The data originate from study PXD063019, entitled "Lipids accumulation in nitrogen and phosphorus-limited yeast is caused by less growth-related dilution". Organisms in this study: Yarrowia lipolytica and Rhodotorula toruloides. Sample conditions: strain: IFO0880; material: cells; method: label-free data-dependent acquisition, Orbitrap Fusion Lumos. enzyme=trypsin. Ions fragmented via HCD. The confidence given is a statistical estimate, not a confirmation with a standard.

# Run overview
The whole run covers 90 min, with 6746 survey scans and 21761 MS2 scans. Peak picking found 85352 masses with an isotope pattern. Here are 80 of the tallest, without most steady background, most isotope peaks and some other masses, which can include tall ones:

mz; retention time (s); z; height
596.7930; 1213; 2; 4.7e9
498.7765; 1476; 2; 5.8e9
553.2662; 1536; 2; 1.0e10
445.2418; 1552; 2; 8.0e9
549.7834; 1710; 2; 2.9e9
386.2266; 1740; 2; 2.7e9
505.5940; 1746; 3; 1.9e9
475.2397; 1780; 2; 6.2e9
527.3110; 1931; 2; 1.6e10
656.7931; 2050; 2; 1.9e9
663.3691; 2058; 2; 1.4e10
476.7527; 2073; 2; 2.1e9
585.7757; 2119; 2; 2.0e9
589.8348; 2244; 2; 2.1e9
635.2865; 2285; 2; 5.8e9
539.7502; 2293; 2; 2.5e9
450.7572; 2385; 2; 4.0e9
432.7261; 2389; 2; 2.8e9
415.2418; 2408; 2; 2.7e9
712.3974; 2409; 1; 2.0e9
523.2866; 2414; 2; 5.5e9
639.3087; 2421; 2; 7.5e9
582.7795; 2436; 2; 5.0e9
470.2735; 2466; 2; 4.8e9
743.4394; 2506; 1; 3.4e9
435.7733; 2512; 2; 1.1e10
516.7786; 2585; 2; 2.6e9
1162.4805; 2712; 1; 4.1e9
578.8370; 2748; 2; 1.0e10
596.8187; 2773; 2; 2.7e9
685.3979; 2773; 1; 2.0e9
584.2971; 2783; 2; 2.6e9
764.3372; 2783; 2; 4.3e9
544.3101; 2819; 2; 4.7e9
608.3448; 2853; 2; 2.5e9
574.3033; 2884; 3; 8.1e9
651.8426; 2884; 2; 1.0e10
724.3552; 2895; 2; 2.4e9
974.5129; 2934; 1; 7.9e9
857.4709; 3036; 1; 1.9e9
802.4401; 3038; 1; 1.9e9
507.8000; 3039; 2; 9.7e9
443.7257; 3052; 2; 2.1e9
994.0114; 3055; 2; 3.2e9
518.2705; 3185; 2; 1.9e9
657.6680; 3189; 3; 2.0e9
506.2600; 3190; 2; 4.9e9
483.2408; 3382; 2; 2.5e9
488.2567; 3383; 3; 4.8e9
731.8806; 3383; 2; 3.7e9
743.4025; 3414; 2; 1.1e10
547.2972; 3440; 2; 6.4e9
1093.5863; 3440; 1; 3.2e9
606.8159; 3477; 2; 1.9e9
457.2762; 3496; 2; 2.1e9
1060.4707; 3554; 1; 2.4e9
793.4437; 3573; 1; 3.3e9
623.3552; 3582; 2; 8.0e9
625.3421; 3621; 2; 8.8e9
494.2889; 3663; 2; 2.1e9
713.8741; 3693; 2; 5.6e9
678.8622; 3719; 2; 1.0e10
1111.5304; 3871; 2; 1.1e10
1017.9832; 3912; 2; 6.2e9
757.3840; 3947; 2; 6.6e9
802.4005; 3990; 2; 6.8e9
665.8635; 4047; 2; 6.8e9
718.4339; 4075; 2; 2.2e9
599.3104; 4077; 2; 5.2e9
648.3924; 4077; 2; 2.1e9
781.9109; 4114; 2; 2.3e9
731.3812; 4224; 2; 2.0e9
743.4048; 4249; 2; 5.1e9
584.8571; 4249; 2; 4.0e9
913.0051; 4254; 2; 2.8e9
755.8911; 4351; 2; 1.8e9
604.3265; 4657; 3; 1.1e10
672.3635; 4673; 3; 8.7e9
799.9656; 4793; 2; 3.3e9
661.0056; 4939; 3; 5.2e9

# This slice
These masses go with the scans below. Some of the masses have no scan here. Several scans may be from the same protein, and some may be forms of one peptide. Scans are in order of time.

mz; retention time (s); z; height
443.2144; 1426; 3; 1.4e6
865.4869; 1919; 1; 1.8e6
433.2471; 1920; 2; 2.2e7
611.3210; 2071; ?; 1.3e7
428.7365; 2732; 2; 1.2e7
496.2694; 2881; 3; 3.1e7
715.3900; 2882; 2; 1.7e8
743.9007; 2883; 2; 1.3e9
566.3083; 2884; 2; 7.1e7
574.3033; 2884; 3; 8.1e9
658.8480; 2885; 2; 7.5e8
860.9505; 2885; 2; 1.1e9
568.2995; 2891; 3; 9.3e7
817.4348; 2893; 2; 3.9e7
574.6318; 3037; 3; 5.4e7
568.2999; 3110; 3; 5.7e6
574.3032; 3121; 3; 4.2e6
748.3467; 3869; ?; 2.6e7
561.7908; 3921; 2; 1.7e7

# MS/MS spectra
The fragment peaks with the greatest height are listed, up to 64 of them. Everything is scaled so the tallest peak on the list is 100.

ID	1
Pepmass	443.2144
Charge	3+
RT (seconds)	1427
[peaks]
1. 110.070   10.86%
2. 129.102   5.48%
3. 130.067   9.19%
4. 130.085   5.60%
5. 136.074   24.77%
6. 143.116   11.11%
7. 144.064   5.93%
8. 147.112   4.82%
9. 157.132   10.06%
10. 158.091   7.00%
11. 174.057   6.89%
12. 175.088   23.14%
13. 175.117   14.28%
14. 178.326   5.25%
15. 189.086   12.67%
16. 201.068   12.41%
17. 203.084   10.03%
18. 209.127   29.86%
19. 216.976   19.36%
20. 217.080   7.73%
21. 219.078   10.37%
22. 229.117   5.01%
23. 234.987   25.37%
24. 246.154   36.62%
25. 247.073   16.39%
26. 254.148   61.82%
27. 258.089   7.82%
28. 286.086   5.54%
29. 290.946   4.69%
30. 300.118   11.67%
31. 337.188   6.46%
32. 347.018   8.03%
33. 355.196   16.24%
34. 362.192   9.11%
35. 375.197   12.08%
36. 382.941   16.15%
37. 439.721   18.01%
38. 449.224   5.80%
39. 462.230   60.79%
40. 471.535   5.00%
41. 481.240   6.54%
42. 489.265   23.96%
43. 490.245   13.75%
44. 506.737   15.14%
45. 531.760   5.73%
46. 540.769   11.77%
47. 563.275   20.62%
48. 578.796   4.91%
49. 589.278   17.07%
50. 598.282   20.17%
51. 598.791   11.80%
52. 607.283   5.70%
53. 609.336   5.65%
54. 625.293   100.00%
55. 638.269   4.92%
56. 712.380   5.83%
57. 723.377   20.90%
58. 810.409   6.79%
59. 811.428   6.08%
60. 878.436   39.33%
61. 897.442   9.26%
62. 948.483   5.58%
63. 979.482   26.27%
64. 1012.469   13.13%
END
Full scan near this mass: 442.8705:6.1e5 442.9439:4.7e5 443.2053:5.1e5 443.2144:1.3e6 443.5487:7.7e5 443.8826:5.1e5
Possible sequences:
#1 MALDSSPHPSSAK, confident, 99%
Assigned peaks: y5 = 489.265; a2 = 175.088; y7 = 723.377; y11(2+) = 563.275; y10(2+) = 506.737; y10 = 1012.469; y12(2+) = 598.791; imm. H = 110.070; b2 = 203.084; y9 = 897.442; y7(2+) = 362.192; y8 = 810.409; y9(2+) = 449.224; y1-NH3 = 130.085; y1-H2O = 129.102; y1 = 147.112

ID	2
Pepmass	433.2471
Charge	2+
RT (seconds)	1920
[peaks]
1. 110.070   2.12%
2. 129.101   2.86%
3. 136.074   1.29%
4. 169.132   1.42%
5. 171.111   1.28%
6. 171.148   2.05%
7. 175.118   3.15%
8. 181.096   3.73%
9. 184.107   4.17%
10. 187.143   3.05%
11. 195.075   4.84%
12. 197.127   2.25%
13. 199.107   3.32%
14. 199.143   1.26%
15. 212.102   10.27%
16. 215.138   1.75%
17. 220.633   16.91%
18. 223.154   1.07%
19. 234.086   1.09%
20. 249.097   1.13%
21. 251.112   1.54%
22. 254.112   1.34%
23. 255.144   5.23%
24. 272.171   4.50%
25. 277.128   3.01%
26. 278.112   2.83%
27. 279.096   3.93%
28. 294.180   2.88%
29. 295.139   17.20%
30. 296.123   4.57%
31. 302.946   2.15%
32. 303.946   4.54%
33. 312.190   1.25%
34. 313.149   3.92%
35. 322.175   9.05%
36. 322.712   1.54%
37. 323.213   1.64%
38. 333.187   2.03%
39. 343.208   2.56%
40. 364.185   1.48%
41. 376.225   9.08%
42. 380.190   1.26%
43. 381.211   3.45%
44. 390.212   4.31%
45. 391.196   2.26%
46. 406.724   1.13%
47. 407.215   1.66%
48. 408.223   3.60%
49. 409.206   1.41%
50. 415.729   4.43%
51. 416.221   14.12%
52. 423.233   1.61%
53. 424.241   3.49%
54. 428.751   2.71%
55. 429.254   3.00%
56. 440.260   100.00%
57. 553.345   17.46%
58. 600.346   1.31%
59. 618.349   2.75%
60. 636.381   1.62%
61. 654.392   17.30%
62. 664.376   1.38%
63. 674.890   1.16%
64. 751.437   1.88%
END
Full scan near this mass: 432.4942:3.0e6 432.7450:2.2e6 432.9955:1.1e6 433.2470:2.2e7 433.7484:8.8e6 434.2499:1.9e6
Possible sequences:
#1 NPTIPAPR, confident, 99%
Assigned peaks: y4 = 440.260; y5 = 553.345; y6 = 654.392; b3-H2O = 295.139; y4(2+) = 220.633; b2 = 212.102; y7(2+) = 376.225; y2-NH3 = 255.144; b2-NH3 = 195.075; b3-NH3 = 296.123; y2 = 272.171; a2 = 184.107; b3 = 313.149; internal PT-H2O = 181.096; b4-H2O = 408.223; prec-H2O(2+) = 424.241; internal PT = 199.107; y1 = 175.118; internal TI-CO = 187.143; internal PTI-H2O = 294.180; y3 = 343.208; internal TI-H2O = 197.127; y7 = 751.437; internal TI = 215.138; y6-H2O = 636.381; y4-NH3 = 423.233; b4-NH3 = 409.206; internal PT-CO = 171.111; internal PTI = 312.190

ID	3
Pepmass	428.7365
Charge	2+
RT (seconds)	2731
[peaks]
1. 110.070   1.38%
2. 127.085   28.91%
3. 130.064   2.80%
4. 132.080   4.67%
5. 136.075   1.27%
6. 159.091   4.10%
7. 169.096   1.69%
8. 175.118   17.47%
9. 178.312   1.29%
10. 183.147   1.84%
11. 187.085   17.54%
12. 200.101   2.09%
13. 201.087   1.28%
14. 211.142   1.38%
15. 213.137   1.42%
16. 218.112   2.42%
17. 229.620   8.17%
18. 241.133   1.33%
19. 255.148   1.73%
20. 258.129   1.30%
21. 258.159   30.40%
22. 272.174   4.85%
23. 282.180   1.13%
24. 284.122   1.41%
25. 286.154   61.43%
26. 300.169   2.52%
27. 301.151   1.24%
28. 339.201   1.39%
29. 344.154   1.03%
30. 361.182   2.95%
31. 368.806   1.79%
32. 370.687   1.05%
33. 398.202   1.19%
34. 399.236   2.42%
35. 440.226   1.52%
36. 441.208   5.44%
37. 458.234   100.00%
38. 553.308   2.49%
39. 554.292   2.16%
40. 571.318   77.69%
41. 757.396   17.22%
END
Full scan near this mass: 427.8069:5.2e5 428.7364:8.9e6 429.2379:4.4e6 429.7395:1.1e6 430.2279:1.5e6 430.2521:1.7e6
Possible sequences:
#1 VWLPADR, confident, 99%
Assigned peaks: y4 = 458.234; y5 = 571.318; b2 = 286.154; a2 = 258.159; y1 = 175.118; y6 = 757.396; y4(2+) = 229.620; y4-NH3 = 441.208; internal WL-CO = 272.174; imm. W = 159.091; y3 = 361.182; internal WL = 300.169; y5-H2O = 553.308; b3 = 399.236; y5-NH3 = 554.292; internal LP-CO = 183.147; internal PA = 169.096; y4-H2O = 440.226; internal PAD = 284.122; internal LP = 211.142; internal LPA = 282.180; y6-NH3(2+) = 370.687; y3-NH3 = 344.154

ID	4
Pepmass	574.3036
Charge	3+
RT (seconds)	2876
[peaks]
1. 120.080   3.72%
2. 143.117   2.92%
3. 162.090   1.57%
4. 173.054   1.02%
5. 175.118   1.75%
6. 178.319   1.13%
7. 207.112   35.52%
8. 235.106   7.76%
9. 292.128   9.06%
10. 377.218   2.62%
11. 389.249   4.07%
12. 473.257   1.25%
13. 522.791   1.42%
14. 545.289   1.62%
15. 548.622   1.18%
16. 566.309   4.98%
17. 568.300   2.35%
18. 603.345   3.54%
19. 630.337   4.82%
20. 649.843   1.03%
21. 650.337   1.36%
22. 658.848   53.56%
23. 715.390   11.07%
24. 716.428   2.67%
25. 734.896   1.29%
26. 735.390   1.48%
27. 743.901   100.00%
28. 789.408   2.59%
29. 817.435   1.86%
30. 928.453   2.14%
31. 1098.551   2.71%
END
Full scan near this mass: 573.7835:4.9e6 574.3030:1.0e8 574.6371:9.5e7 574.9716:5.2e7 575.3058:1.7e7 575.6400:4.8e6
Possible sequences:
#1 SFGIGQSVRPTSDLTR, confident, 99%
Assigned peaks: y14(2+) = 743.901; y12(2+) = 658.848; a2 = 207.112; y13(2+) = 715.390; b3 = 292.128; b2 = 235.106; y10(2+) = 566.309; y11(2+) = 630.337; y3 = 389.249; imm. F = 120.080; y7 = 789.408; prec-H2O(3+) = 568.300; y15(2+) = 817.435; y1 = 175.118; y15(3+) = 545.289; y14-NH3(2+) = 735.390; y9(2+) = 522.791; y12-NH3(2+) = 650.337; y14-H2O(2+) = 734.896; y8(2+) = 473.257; y12-H2O(2+) = 649.843

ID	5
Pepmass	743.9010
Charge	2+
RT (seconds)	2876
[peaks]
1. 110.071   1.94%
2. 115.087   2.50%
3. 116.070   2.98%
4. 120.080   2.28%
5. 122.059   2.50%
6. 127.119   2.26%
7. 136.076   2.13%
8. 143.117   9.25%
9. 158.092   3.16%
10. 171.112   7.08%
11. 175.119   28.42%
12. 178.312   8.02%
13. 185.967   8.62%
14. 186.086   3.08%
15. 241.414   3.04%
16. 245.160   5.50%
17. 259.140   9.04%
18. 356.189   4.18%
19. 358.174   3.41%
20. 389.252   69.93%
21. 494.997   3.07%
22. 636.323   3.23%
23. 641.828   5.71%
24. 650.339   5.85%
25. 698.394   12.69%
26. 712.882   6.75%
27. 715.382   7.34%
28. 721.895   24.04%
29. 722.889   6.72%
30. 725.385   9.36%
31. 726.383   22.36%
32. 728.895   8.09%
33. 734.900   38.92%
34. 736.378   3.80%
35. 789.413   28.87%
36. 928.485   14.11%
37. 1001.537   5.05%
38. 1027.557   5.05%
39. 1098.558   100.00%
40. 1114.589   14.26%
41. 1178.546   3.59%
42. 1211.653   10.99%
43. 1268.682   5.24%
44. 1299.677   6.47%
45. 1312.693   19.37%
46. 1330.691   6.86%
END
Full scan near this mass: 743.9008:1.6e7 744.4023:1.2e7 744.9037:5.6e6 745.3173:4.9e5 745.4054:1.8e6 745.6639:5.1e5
Against scan 4, this peptide measures about 234.10 Da lighter. The two peak together, so the shorter may have broken off the longer in the ion source. Shared peaks include that scan's y1, y3, y7 and y13(2+).
Possible sequences:
#1 GIGQSVRPTSDLTR, confident, 99%
Assigned peaks: b11 = 1098.558; y3 = 389.252; prec-H2O(2+) = 734.900; y7 = 789.413; y1 = 175.119; b13 = 1312.693; y10-NH3 = 1114.589; y8-NH3 = 928.485; b7 = 698.394; b12 = 1211.653; a2 = 143.117; y2-NH3 = 259.140; y13(2+) = 715.382; b2 = 171.112; y12-NH3 = 1299.677; y12-NH3(2+) = 650.339; y9-NH3 = 1027.557; b4 = 356.189; y1-NH3 = 158.092; internal GQ = 186.086

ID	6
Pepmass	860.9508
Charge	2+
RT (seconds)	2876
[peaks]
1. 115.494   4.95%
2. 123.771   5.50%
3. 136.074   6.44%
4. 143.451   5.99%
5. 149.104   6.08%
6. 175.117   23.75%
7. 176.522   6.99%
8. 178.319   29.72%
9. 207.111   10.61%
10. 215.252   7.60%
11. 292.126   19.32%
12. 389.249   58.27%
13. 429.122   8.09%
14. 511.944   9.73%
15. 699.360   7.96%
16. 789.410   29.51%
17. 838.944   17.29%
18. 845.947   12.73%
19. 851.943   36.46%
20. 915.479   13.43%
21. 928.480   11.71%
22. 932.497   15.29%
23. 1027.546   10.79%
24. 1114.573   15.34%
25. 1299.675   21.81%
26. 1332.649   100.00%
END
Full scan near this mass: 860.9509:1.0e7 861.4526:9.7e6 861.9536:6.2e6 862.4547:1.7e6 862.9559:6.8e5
Same neutral mass as scan 4, at another charge and at about the same time. The peaks in common include scan 4's b3, y1, y3 and y7.
Possible sequences:
#1 SFGIGQSVRPTSDLTR, fairly confident, 90%
Assigned peaks: b13 = 1332.649; y3 = 389.249; prec-H2O(2+) = 851.943; y7 = 789.410; y1 = 175.117; y12-NH3 = 1299.675; b3 = 292.126; y10-NH3 = 1114.573; b9 = 932.497; b9-NH3 = 915.479; y8-NH3 = 928.480; y9-NH3 = 1027.546; a2 = 207.111

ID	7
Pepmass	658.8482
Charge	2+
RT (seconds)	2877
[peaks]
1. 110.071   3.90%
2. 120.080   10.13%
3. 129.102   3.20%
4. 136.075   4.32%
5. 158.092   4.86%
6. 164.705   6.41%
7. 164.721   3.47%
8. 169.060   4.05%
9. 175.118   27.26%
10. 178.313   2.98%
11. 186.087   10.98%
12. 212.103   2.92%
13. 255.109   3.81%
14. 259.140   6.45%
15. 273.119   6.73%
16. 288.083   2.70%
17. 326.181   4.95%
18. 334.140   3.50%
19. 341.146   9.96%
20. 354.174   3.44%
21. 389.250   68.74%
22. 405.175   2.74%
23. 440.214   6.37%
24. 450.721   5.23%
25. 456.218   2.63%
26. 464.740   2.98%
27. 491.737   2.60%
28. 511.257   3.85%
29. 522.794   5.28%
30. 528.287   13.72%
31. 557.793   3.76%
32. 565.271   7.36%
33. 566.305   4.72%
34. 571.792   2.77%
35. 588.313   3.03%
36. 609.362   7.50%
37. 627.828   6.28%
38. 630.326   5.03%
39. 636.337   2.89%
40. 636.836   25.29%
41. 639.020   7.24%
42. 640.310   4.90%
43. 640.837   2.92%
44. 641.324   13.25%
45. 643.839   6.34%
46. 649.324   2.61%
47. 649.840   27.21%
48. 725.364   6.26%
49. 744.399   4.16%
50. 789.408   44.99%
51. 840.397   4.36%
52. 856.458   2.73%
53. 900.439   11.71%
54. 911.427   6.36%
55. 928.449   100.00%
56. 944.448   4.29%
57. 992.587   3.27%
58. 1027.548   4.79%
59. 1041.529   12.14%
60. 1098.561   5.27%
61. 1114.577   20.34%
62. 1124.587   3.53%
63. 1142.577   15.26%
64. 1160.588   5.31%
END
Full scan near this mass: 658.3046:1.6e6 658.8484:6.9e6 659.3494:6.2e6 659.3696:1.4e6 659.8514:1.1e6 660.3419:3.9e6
Relative to scan 5, this peptide measures about 170.11 Da lighter. Recurring here: scan 5's y1, y3 and y7. Shifted by that mass: that scan's b4 to 186.087 (b2 here), b7 to 528.287 (b5 here), b11 to 928.449 (b9 here), b12 to 1041.529 (b10 here), b13 to 1142.577 (b11 here).
Possible sequences:
#1 GQSVRPTSDLTR, confident, 99%
Assigned peaks: b9 = 928.449; y3 = 389.250; y7 = 789.408; y1 = 175.118; prec-H2O(2+) = 649.840; y10-NH3 = 1114.577; b11 = 1142.577; b5 = 528.287; b10 = 1041.529; b2 = 186.087; b3 = 273.119; y2-NH3 = 259.140; b9-NH3 = 911.427; y9(2+) = 522.794; a2 = 158.092; y9-NH3 = 1027.548; y10(2+) = 566.305; b2-NH3 = 169.060; b5-NH3 = 511.257; b3-H2O = 255.109; y10-NH3(2+) = 557.793; b4-H2O = 354.174; y8-NH3(2+) = 464.740; b11(2+) = 571.792

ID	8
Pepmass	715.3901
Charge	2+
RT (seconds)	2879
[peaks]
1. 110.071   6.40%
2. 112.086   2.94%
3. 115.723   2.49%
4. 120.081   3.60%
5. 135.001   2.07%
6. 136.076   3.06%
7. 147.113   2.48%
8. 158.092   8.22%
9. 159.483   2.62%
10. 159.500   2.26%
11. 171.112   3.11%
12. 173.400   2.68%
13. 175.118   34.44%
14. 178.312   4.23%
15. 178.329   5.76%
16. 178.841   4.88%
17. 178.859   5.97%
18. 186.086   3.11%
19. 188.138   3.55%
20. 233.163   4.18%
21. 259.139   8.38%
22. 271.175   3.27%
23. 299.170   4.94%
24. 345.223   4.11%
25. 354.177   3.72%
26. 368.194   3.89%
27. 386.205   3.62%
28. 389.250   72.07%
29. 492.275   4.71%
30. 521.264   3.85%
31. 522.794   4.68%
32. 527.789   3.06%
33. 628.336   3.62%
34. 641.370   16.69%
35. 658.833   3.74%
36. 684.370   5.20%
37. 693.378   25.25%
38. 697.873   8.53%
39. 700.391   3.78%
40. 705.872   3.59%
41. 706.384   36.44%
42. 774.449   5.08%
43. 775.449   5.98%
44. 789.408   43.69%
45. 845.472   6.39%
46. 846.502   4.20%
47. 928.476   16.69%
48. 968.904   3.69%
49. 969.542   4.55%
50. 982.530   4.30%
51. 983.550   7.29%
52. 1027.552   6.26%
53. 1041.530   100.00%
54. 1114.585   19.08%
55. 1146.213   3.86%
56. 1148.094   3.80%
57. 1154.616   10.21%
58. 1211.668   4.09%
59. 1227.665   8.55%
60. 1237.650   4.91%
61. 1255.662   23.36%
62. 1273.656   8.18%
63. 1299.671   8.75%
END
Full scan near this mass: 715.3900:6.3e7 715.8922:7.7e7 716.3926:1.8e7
Relative to scan 5, this peptide measures about 57.02 Da lighter. The two peak together, so the shorter may have broken off the longer in the ion source. Recurring here: that scan's y1, y3 and y7. Shifted by that mass: scan 5's b4 to 299.170 (b3 here), b7 to 641.370 (b6 here), b11 to 1041.530 (b10 here), b12 to 1154.616 (b11 here), b13 to 1255.662 (b12 here).
Possible sequences:
#1 IGQSVRPTSDLTR, confident, 99%
Assigned peaks: b10 = 1041.530; y3 = 389.250; y7 = 789.408; prec-H2O(2+) = 706.384; y1 = 175.118; b12 = 1255.662; y10-NH3 = 1114.585; b6 = 641.370; y8-NH3 = 928.476; b11 = 1154.616; y12-NH3 = 1299.671; a12 = 1227.665; y2-NH3 = 259.139; y1-NH3 = 158.092; y9-NH3 = 1027.552; b3 = 299.170; b12-H2O = 1237.650; y9(2+) = 522.794; b4-H2O = 368.194; b10(2+) = 521.264; b12(2+) = 628.336; b4 = 386.205; a3 = 271.175; internal GQ = 186.086; b2 = 171.112; imm. R-NH3 = 112.086

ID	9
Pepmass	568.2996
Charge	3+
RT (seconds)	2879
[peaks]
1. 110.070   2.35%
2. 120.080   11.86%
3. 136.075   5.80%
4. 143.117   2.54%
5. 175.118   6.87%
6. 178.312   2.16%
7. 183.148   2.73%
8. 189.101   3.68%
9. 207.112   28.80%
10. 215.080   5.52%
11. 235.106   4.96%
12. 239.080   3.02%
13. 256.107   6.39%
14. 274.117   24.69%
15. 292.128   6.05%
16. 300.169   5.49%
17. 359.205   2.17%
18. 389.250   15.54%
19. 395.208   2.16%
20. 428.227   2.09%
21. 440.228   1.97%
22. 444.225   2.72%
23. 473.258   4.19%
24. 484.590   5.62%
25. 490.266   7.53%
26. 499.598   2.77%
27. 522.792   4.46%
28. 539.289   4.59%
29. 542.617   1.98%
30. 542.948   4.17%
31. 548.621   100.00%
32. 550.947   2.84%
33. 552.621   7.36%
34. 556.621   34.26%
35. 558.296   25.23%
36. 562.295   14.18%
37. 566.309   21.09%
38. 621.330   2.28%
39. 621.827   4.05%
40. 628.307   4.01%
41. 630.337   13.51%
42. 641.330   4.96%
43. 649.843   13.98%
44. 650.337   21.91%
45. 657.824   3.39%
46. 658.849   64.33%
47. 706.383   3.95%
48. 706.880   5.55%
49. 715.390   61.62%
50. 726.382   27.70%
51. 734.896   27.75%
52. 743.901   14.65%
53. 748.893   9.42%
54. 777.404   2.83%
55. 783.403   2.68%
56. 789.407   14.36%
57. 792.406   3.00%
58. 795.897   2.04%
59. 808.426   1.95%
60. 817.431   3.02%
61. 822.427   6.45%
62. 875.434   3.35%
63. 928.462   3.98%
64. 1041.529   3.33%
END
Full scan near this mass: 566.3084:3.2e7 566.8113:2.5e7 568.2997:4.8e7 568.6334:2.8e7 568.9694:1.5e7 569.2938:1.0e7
Against scan 6, this peptide measures about 18.01 Da lighter. Shared peaks include that scan's y1, y3 and y7. Moved by the same mass: scan 6's b3 to 274.117.
Possible sequences:
#1 S[Dehydrated]FGIGQSVRPTSDLTR, tentative, 50%
Assigned peaks: y12(2+) = 658.849; y13(2+) = 715.390; y14-H2O(2+) = 734.896; b3 = 274.117; y12-NH3(2+) = 650.337; y10(2+) = 566.309; y3 = 389.250; y14(2+) = 743.901; y7 = 789.407; prec-H2O(3+) = 562.295; y12-H2O(2+) = 649.843; y11(2+) = 630.337; imm. F = 120.080; y1 = 175.118; b3-H2O = 256.107; y13-NH3(2+) = 706.880; y9(2+) = 522.792; y8(2+) = 473.258; y11-NH3(2+) = 621.827; y13-H2O(2+) = 706.383; a2 = 189.101; b13(2+) = 657.824; y15(2+) = 817.431; b5 = 444.225; y11-H2O(2+) = 621.330; y7(2+) = 395.208; y15-H2O(2+) = 808.426

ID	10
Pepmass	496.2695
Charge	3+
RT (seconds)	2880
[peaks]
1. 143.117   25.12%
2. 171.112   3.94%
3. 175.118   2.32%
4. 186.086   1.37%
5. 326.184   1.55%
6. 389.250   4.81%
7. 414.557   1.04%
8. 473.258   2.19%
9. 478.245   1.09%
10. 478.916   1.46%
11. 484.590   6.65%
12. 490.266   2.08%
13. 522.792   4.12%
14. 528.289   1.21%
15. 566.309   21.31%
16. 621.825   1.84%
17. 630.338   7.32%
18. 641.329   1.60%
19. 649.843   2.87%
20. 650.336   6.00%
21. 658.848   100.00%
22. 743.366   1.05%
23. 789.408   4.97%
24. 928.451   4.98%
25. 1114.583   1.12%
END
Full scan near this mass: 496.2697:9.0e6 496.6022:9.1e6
Same neutral mass as scan 5, at another charge and at about the same time. Recurring here: scan 5's b2, y1, y3 and y7.
Possible sequences:
#1 GIGQSVRPTSDLTR, confident, 99%
Assigned peaks: y12(2+) = 658.848; a2 = 143.117; y10(2+) = 566.309; y11(2+) = 630.338; y12-NH3(2+) = 650.336; y7 = 789.408; y3 = 389.250; y9(2+) = 522.792; b2 = 171.112; y12-H2O(2+) = 649.843; y1 = 175.118; y8(2+) = 473.258; prec-H2O(3+) = 490.266; y11-NH3(2+) = 621.825; internal GQ = 186.086; y10-NH3 = 1114.583

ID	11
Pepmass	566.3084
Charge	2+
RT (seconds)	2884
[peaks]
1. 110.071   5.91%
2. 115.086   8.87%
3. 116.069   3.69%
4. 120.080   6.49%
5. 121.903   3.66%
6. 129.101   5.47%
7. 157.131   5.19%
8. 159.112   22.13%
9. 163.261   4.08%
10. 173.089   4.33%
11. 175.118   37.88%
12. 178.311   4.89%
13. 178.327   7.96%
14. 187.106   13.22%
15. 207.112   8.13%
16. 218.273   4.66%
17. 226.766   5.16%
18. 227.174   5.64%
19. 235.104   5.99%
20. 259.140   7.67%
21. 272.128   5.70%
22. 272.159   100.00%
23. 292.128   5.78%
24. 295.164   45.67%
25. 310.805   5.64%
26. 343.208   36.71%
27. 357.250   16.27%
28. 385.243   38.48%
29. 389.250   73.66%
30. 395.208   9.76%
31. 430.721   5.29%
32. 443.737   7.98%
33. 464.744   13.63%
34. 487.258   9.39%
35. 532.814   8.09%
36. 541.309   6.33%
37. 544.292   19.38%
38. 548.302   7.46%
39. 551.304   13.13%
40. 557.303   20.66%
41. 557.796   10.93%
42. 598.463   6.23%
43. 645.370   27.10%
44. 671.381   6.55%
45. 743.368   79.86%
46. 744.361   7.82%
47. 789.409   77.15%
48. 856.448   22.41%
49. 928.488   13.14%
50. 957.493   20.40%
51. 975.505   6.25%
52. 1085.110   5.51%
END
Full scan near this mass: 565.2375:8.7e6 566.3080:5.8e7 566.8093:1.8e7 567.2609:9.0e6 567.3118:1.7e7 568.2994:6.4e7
Relative to scan 7, this peptide measures about 185.08 Da lighter. The two peak together, so the shorter may have broken off the longer in the ion source. The peaks in common include that scan's y1, y3 and y7. Moved by the same mass: that scan's b5 to 343.208 (b3 here), b9 to 743.368 (b7 here), b10 to 856.448 (b8 here), b11 to 957.493 (b9 here).
Possible sequences:
#1 SVRPTSDLTR, confident, 99%
Assigned peaks: b7 = 743.368; y7 = 789.409; y3 = 389.250; y1 = 175.118; b3 = 343.208; b8 = 856.448; a2 = 159.112; prec-H2O(2+) = 557.303; b9 = 957.493; y8-NH3(2+) = 464.744; b2 = 187.106; y8-NH3 = 928.488; prec-NH3(2+) = 557.796; y7(2+) = 395.208; y2-NH3 = 259.140; b5 = 541.309

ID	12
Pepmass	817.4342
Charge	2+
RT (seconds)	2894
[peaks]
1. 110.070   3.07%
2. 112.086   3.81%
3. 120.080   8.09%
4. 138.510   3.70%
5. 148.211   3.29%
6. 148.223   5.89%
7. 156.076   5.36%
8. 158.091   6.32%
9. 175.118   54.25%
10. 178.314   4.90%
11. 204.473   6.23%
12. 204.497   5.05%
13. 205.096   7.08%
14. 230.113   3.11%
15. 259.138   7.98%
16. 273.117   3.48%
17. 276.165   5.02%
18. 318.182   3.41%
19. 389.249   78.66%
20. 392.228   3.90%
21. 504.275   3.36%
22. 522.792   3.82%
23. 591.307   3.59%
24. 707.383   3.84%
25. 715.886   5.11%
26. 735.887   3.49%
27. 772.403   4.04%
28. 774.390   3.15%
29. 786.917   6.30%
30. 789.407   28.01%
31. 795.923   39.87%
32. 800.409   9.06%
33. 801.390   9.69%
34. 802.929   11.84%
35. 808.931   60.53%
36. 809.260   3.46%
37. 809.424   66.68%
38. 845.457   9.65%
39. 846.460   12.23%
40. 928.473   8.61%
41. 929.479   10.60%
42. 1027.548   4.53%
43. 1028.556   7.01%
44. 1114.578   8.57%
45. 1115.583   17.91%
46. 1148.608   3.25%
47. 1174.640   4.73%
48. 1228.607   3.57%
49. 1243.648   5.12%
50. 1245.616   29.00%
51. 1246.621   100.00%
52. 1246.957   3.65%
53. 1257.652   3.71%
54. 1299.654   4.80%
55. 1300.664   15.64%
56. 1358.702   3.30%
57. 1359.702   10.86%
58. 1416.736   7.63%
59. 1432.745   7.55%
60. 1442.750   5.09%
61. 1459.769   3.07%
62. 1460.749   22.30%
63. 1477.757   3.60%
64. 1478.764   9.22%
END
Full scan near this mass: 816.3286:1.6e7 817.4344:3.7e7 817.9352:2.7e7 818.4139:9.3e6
Against scan 6, the neutral mass is about 87.03 Da lighter. Recurring here: that scan's y1, y3 and y7. Shifted by that mass: that scan's b3 to 205.096 (b2 here), b9 to 845.457 (b8 here), b13 to 1245.616 (b12 here).
Possible sequences:
#1 FGIGQSVRPTSDLTR, confident, 99%
Assigned peaks: y3 = 389.249; prec-NH3(2+) = 808.931; y1 = 175.118; b12 = 1245.616; y7 = 789.407; b8 = 845.457; y8-NH3 = 928.473; y10-NH3 = 1114.578; imm. F = 120.080; y2-NH3 = 259.138; b2 = 205.096; y1-NH3 = 158.091; y2 = 276.165; y12-NH3 = 1299.654; y9-NH3 = 1027.548; y9(2+) = 522.792; imm. R-NH3 = 112.086; y5 = 591.307; b12-NH3 = 1228.607; internal GQS = 273.117; b3 = 318.182; y4 = 504.275; b13 = 1358.702

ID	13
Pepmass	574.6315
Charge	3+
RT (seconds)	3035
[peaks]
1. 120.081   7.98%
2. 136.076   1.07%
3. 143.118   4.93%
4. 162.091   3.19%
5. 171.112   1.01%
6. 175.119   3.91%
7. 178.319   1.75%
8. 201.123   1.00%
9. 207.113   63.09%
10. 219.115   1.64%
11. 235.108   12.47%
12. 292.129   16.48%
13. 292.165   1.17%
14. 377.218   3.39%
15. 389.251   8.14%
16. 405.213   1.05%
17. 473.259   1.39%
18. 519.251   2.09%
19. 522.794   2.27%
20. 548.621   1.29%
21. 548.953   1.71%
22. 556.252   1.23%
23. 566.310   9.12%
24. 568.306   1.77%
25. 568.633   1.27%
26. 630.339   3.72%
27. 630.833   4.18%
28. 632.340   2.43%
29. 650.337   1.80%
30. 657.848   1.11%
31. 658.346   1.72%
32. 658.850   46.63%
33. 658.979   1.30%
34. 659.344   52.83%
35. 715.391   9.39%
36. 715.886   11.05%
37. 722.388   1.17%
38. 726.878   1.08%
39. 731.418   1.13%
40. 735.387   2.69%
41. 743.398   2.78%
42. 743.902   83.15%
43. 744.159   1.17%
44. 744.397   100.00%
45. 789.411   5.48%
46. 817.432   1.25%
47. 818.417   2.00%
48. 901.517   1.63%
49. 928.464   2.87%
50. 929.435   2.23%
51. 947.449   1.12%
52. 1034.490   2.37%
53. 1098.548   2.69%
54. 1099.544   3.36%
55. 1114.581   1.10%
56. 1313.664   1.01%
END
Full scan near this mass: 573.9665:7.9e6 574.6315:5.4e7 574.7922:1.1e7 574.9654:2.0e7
Against scan 4, this peptide measures about 0.98 Da heavier. Shared peaks include scan 4's b2, b3, y1, y3, y7, y8(2+), y9(2+) and y10(2+). Shifted by that mass, divided by the ion's charge: scan 4's y11(2+) to 630.833, y12(2+) to 659.344, y13(2+) to 715.886, y14(2+) to 744.397.
Possible sequences:
#1 SFGIGQ[Deamidated]SVRPTSDLTR, fairly confident, 90%
#2 SFGIGQSVRPTSDLTR isolated at M+1, doubtful, 5%
Deamidation and a 13C precursor both add about 1 Da.
Assigned peaks, taking the likeliest candidate: y14(2+) = 744.397; a2 = 207.113; y12(2+) = 659.344; b3 = 292.129; b2 = 235.108; y13(2+) = 715.886; y10(2+) = 566.310; y3 = 389.251; imm. F = 120.081; y7 = 789.411; internal GI-CO = 143.118; y11(2+) = 630.833; y1 = 175.119; a4 = 377.218; y14-H2O(2+) = 735.387; y9(2+) = 522.794; y12-H2O(2+) = 650.337; y8(2+) = 473.259; prec-H2O(3+) = 568.633; y10-NH3 = 1114.581; b4 = 405.213; internal GI = 171.112

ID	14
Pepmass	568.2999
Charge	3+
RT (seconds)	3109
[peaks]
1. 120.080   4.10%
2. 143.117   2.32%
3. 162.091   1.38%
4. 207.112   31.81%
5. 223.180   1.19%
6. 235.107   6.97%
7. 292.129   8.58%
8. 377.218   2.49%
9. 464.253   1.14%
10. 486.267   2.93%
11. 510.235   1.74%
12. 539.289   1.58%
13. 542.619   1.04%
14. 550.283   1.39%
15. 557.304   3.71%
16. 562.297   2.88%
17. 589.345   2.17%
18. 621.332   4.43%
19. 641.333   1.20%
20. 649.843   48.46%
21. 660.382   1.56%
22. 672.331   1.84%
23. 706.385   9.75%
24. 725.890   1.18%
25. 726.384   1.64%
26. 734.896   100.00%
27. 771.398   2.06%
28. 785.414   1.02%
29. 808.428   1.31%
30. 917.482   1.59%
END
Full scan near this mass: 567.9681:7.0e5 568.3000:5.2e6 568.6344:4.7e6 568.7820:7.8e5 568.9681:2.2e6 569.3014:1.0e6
Possible sequences:
#1 SFGIGQSVRPTSDLT[Dehydrated]R, tentative, 45%
#2 SFGIGQSVRPTSD[Dehydrated]LTR, doubtful, 35%
#3 SFGIGQSVRPT[Dehydrated]SDLTR, doubtful, 5%
The doubt is over which residue is modified.
Assigned peaks, taking the likeliest candidate: y14(2+) = 734.896; y12(2+) = 649.843; a2 = 207.112; y13(2+) = 706.385; b3 = 292.129; b2 = 235.107; y11(2+) = 621.332; imm. F = 120.080; y10(2+) = 557.304; y4 = 486.267; prec-H2O(3+) = 562.297; y7 = 771.398; y14-NH3(2+) = 726.384; y15(3+) = 539.289; y15(2+) = 808.428; y12-NH3(2+) = 641.333; y14-H2O(2+) = 725.890; y8(2+) = 464.253

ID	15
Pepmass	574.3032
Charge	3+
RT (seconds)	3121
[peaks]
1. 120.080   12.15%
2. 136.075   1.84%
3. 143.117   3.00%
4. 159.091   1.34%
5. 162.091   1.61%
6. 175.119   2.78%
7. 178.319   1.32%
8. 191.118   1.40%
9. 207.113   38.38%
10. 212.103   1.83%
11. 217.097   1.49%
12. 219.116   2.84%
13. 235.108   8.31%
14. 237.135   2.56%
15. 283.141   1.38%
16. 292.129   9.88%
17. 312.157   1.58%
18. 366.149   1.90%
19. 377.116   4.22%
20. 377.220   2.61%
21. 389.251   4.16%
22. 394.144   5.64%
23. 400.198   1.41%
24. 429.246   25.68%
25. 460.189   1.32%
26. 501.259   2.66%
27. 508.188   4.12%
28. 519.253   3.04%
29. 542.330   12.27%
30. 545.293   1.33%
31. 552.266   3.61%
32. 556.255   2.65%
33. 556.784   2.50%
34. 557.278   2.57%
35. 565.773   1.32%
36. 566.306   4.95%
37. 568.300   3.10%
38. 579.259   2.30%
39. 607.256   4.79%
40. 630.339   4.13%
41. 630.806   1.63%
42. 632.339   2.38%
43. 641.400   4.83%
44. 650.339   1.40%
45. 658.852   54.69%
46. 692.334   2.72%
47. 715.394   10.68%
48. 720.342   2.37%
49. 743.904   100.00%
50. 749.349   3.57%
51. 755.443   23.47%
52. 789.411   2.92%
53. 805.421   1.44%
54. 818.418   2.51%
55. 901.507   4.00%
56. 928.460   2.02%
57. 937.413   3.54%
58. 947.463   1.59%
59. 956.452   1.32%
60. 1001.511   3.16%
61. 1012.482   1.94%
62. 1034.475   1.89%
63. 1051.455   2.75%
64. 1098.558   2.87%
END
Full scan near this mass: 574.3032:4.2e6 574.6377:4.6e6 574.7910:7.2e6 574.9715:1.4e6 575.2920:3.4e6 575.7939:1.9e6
The same neutral mass as scan 6, at another charge, but 4 min later. Recurring here: scan 6's b3, y1, y3 and y7.
Possible sequences:
#1 SFGIGQSVRPTSDLTR, confident, 99%
Assigned peaks: y14(2+) = 743.904; y12(2+) = 658.852; a2 = 207.113; imm. F = 120.080; y13(2+) = 715.394; b3 = 292.129; b2 = 235.108; y10(2+) = 566.306; y3 = 389.251; y11(2+) = 630.339; prec-H2O(3+) = 568.300; y7 = 789.411; y1 = 175.119; b2-H2O = 217.097; y12-NH3(2+) = 650.339; y15(3+) = 545.293

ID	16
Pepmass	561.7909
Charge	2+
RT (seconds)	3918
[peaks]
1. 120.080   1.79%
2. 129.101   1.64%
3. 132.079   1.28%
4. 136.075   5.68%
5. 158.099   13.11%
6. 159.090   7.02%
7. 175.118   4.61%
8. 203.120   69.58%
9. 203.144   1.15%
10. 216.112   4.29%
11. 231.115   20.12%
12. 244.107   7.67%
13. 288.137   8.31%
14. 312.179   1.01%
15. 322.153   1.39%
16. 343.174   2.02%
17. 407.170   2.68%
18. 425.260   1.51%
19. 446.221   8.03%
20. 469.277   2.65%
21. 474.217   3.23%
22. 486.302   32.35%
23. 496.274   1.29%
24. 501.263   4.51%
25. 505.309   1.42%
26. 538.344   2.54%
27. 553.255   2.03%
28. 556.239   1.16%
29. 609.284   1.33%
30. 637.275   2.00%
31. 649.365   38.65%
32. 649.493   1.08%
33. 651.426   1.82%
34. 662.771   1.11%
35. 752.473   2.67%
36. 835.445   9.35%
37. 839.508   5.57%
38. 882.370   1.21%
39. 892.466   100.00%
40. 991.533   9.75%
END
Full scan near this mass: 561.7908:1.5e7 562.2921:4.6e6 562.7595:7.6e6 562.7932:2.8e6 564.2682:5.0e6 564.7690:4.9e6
Possible sequences:
#1 MVGWYPTLR, confident, 99%
Assigned peaks: y7 = 892.466; a2 = 203.120; y5 = 649.365; y4 = 486.302; b2 = 231.115; y8 = 991.533; y6 = 835.445; b3 = 288.137; a4 = 446.221; internal GW = 244.107; imm. W = 159.090; imm. Y = 136.075; y1 = 175.118; internal GW-CO = 216.112; b4 = 474.217; internal GWY = 407.170; y4-NH3 = 469.277; internal VGW = 343.174; b5 = 637.275; a5 = 609.284; y8(2+) = 496.274

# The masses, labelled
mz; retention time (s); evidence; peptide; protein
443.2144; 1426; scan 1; MALDSSPHPSSAK; Conserved oligomeric Golgi complex subunit 3 (A0A0K3CRJ6)
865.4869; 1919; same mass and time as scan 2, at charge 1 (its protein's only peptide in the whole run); NPTIPAPR; RNA polymerase Rpc34 subunit-domain containing protein (A0A0K3CGR5) (rests on one peptide)
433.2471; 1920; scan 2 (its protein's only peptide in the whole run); NPTIPAPR; RNA polymerase Rpc34 subunit-domain containing protein (A0A0K3CGR5) (rests on one peptide)
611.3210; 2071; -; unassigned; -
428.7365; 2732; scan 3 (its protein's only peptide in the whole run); VWLPADR; Ribokinase-like protein (A0A2T0A992) (rests on one peptide)
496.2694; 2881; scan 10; GIGQSVRPTSDLTR; 60S ribosomal protein L8 (A0A061B9L5)
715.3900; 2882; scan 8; IGQSVRPTSDLTR; 60S ribosomal protein L8 (A0A061B9L5)
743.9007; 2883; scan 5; GIGQSVRPTSDLTR; 60S ribosomal protein L8 (A0A061B9L5)
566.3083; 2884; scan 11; SVRPTSDLTR; 60S ribosomal protein L8 (A0A061B9L5)
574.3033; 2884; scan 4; SFGIGQSVRPTSDLTR; 60S ribosomal protein L8 (A0A061B9L5)
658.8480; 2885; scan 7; GQSVRPTSDLTR; 60S ribosomal protein L8 (A0A061B9L5)
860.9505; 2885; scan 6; SFGIGQSVRPTSDLTR; 60S ribosomal protein L8 (A0A061B9L5)
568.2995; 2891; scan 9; S[Dehydrated]FGIGQSVRPTSDLTR (uncertain); 60S ribosomal protein L8 (A0A061B9L5), if the peptide is right
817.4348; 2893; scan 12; FGIGQSVRPTSDLTR; 60S ribosomal protein L8 (A0A061B9L5)
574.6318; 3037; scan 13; SFGIGQ[Deamidated]SVRPTSDLTR; 60S ribosomal protein L8 (A0A061B9L5)
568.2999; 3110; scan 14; SFGIGQSVRPTSDLT[Dehydrated]R (site uncertain); 60S ribosomal protein L8 (A0A061B9L5)
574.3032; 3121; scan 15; SFGIGQSVRPTSDLTR; 60S ribosomal protein L8 (A0A061B9L5)
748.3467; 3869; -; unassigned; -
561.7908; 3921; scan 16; MVGWYPTLR; Conserved oligomeric Golgi complex subunit 3 (A0A0K3CRJ6)

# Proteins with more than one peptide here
- Scans 1 and 16: 2 peptides of Conserved oligomeric Golgi complex subunit 3 (FGENESH: predicted gene_16.12, A0A0K3CRJ6). These scans cover residues 451-463 and 552-560 of its 854 residues.
- Scans 4, 5, 6, 7, 8, 10, 11, 12, 13, 14 and 15: 6 peptides of 60S ribosomal protein L8 (RHTO0S_09e06436g, A0A061B9L5). These scans cover residues 31-46 of its 262 residues. Scan 9 may belong here too.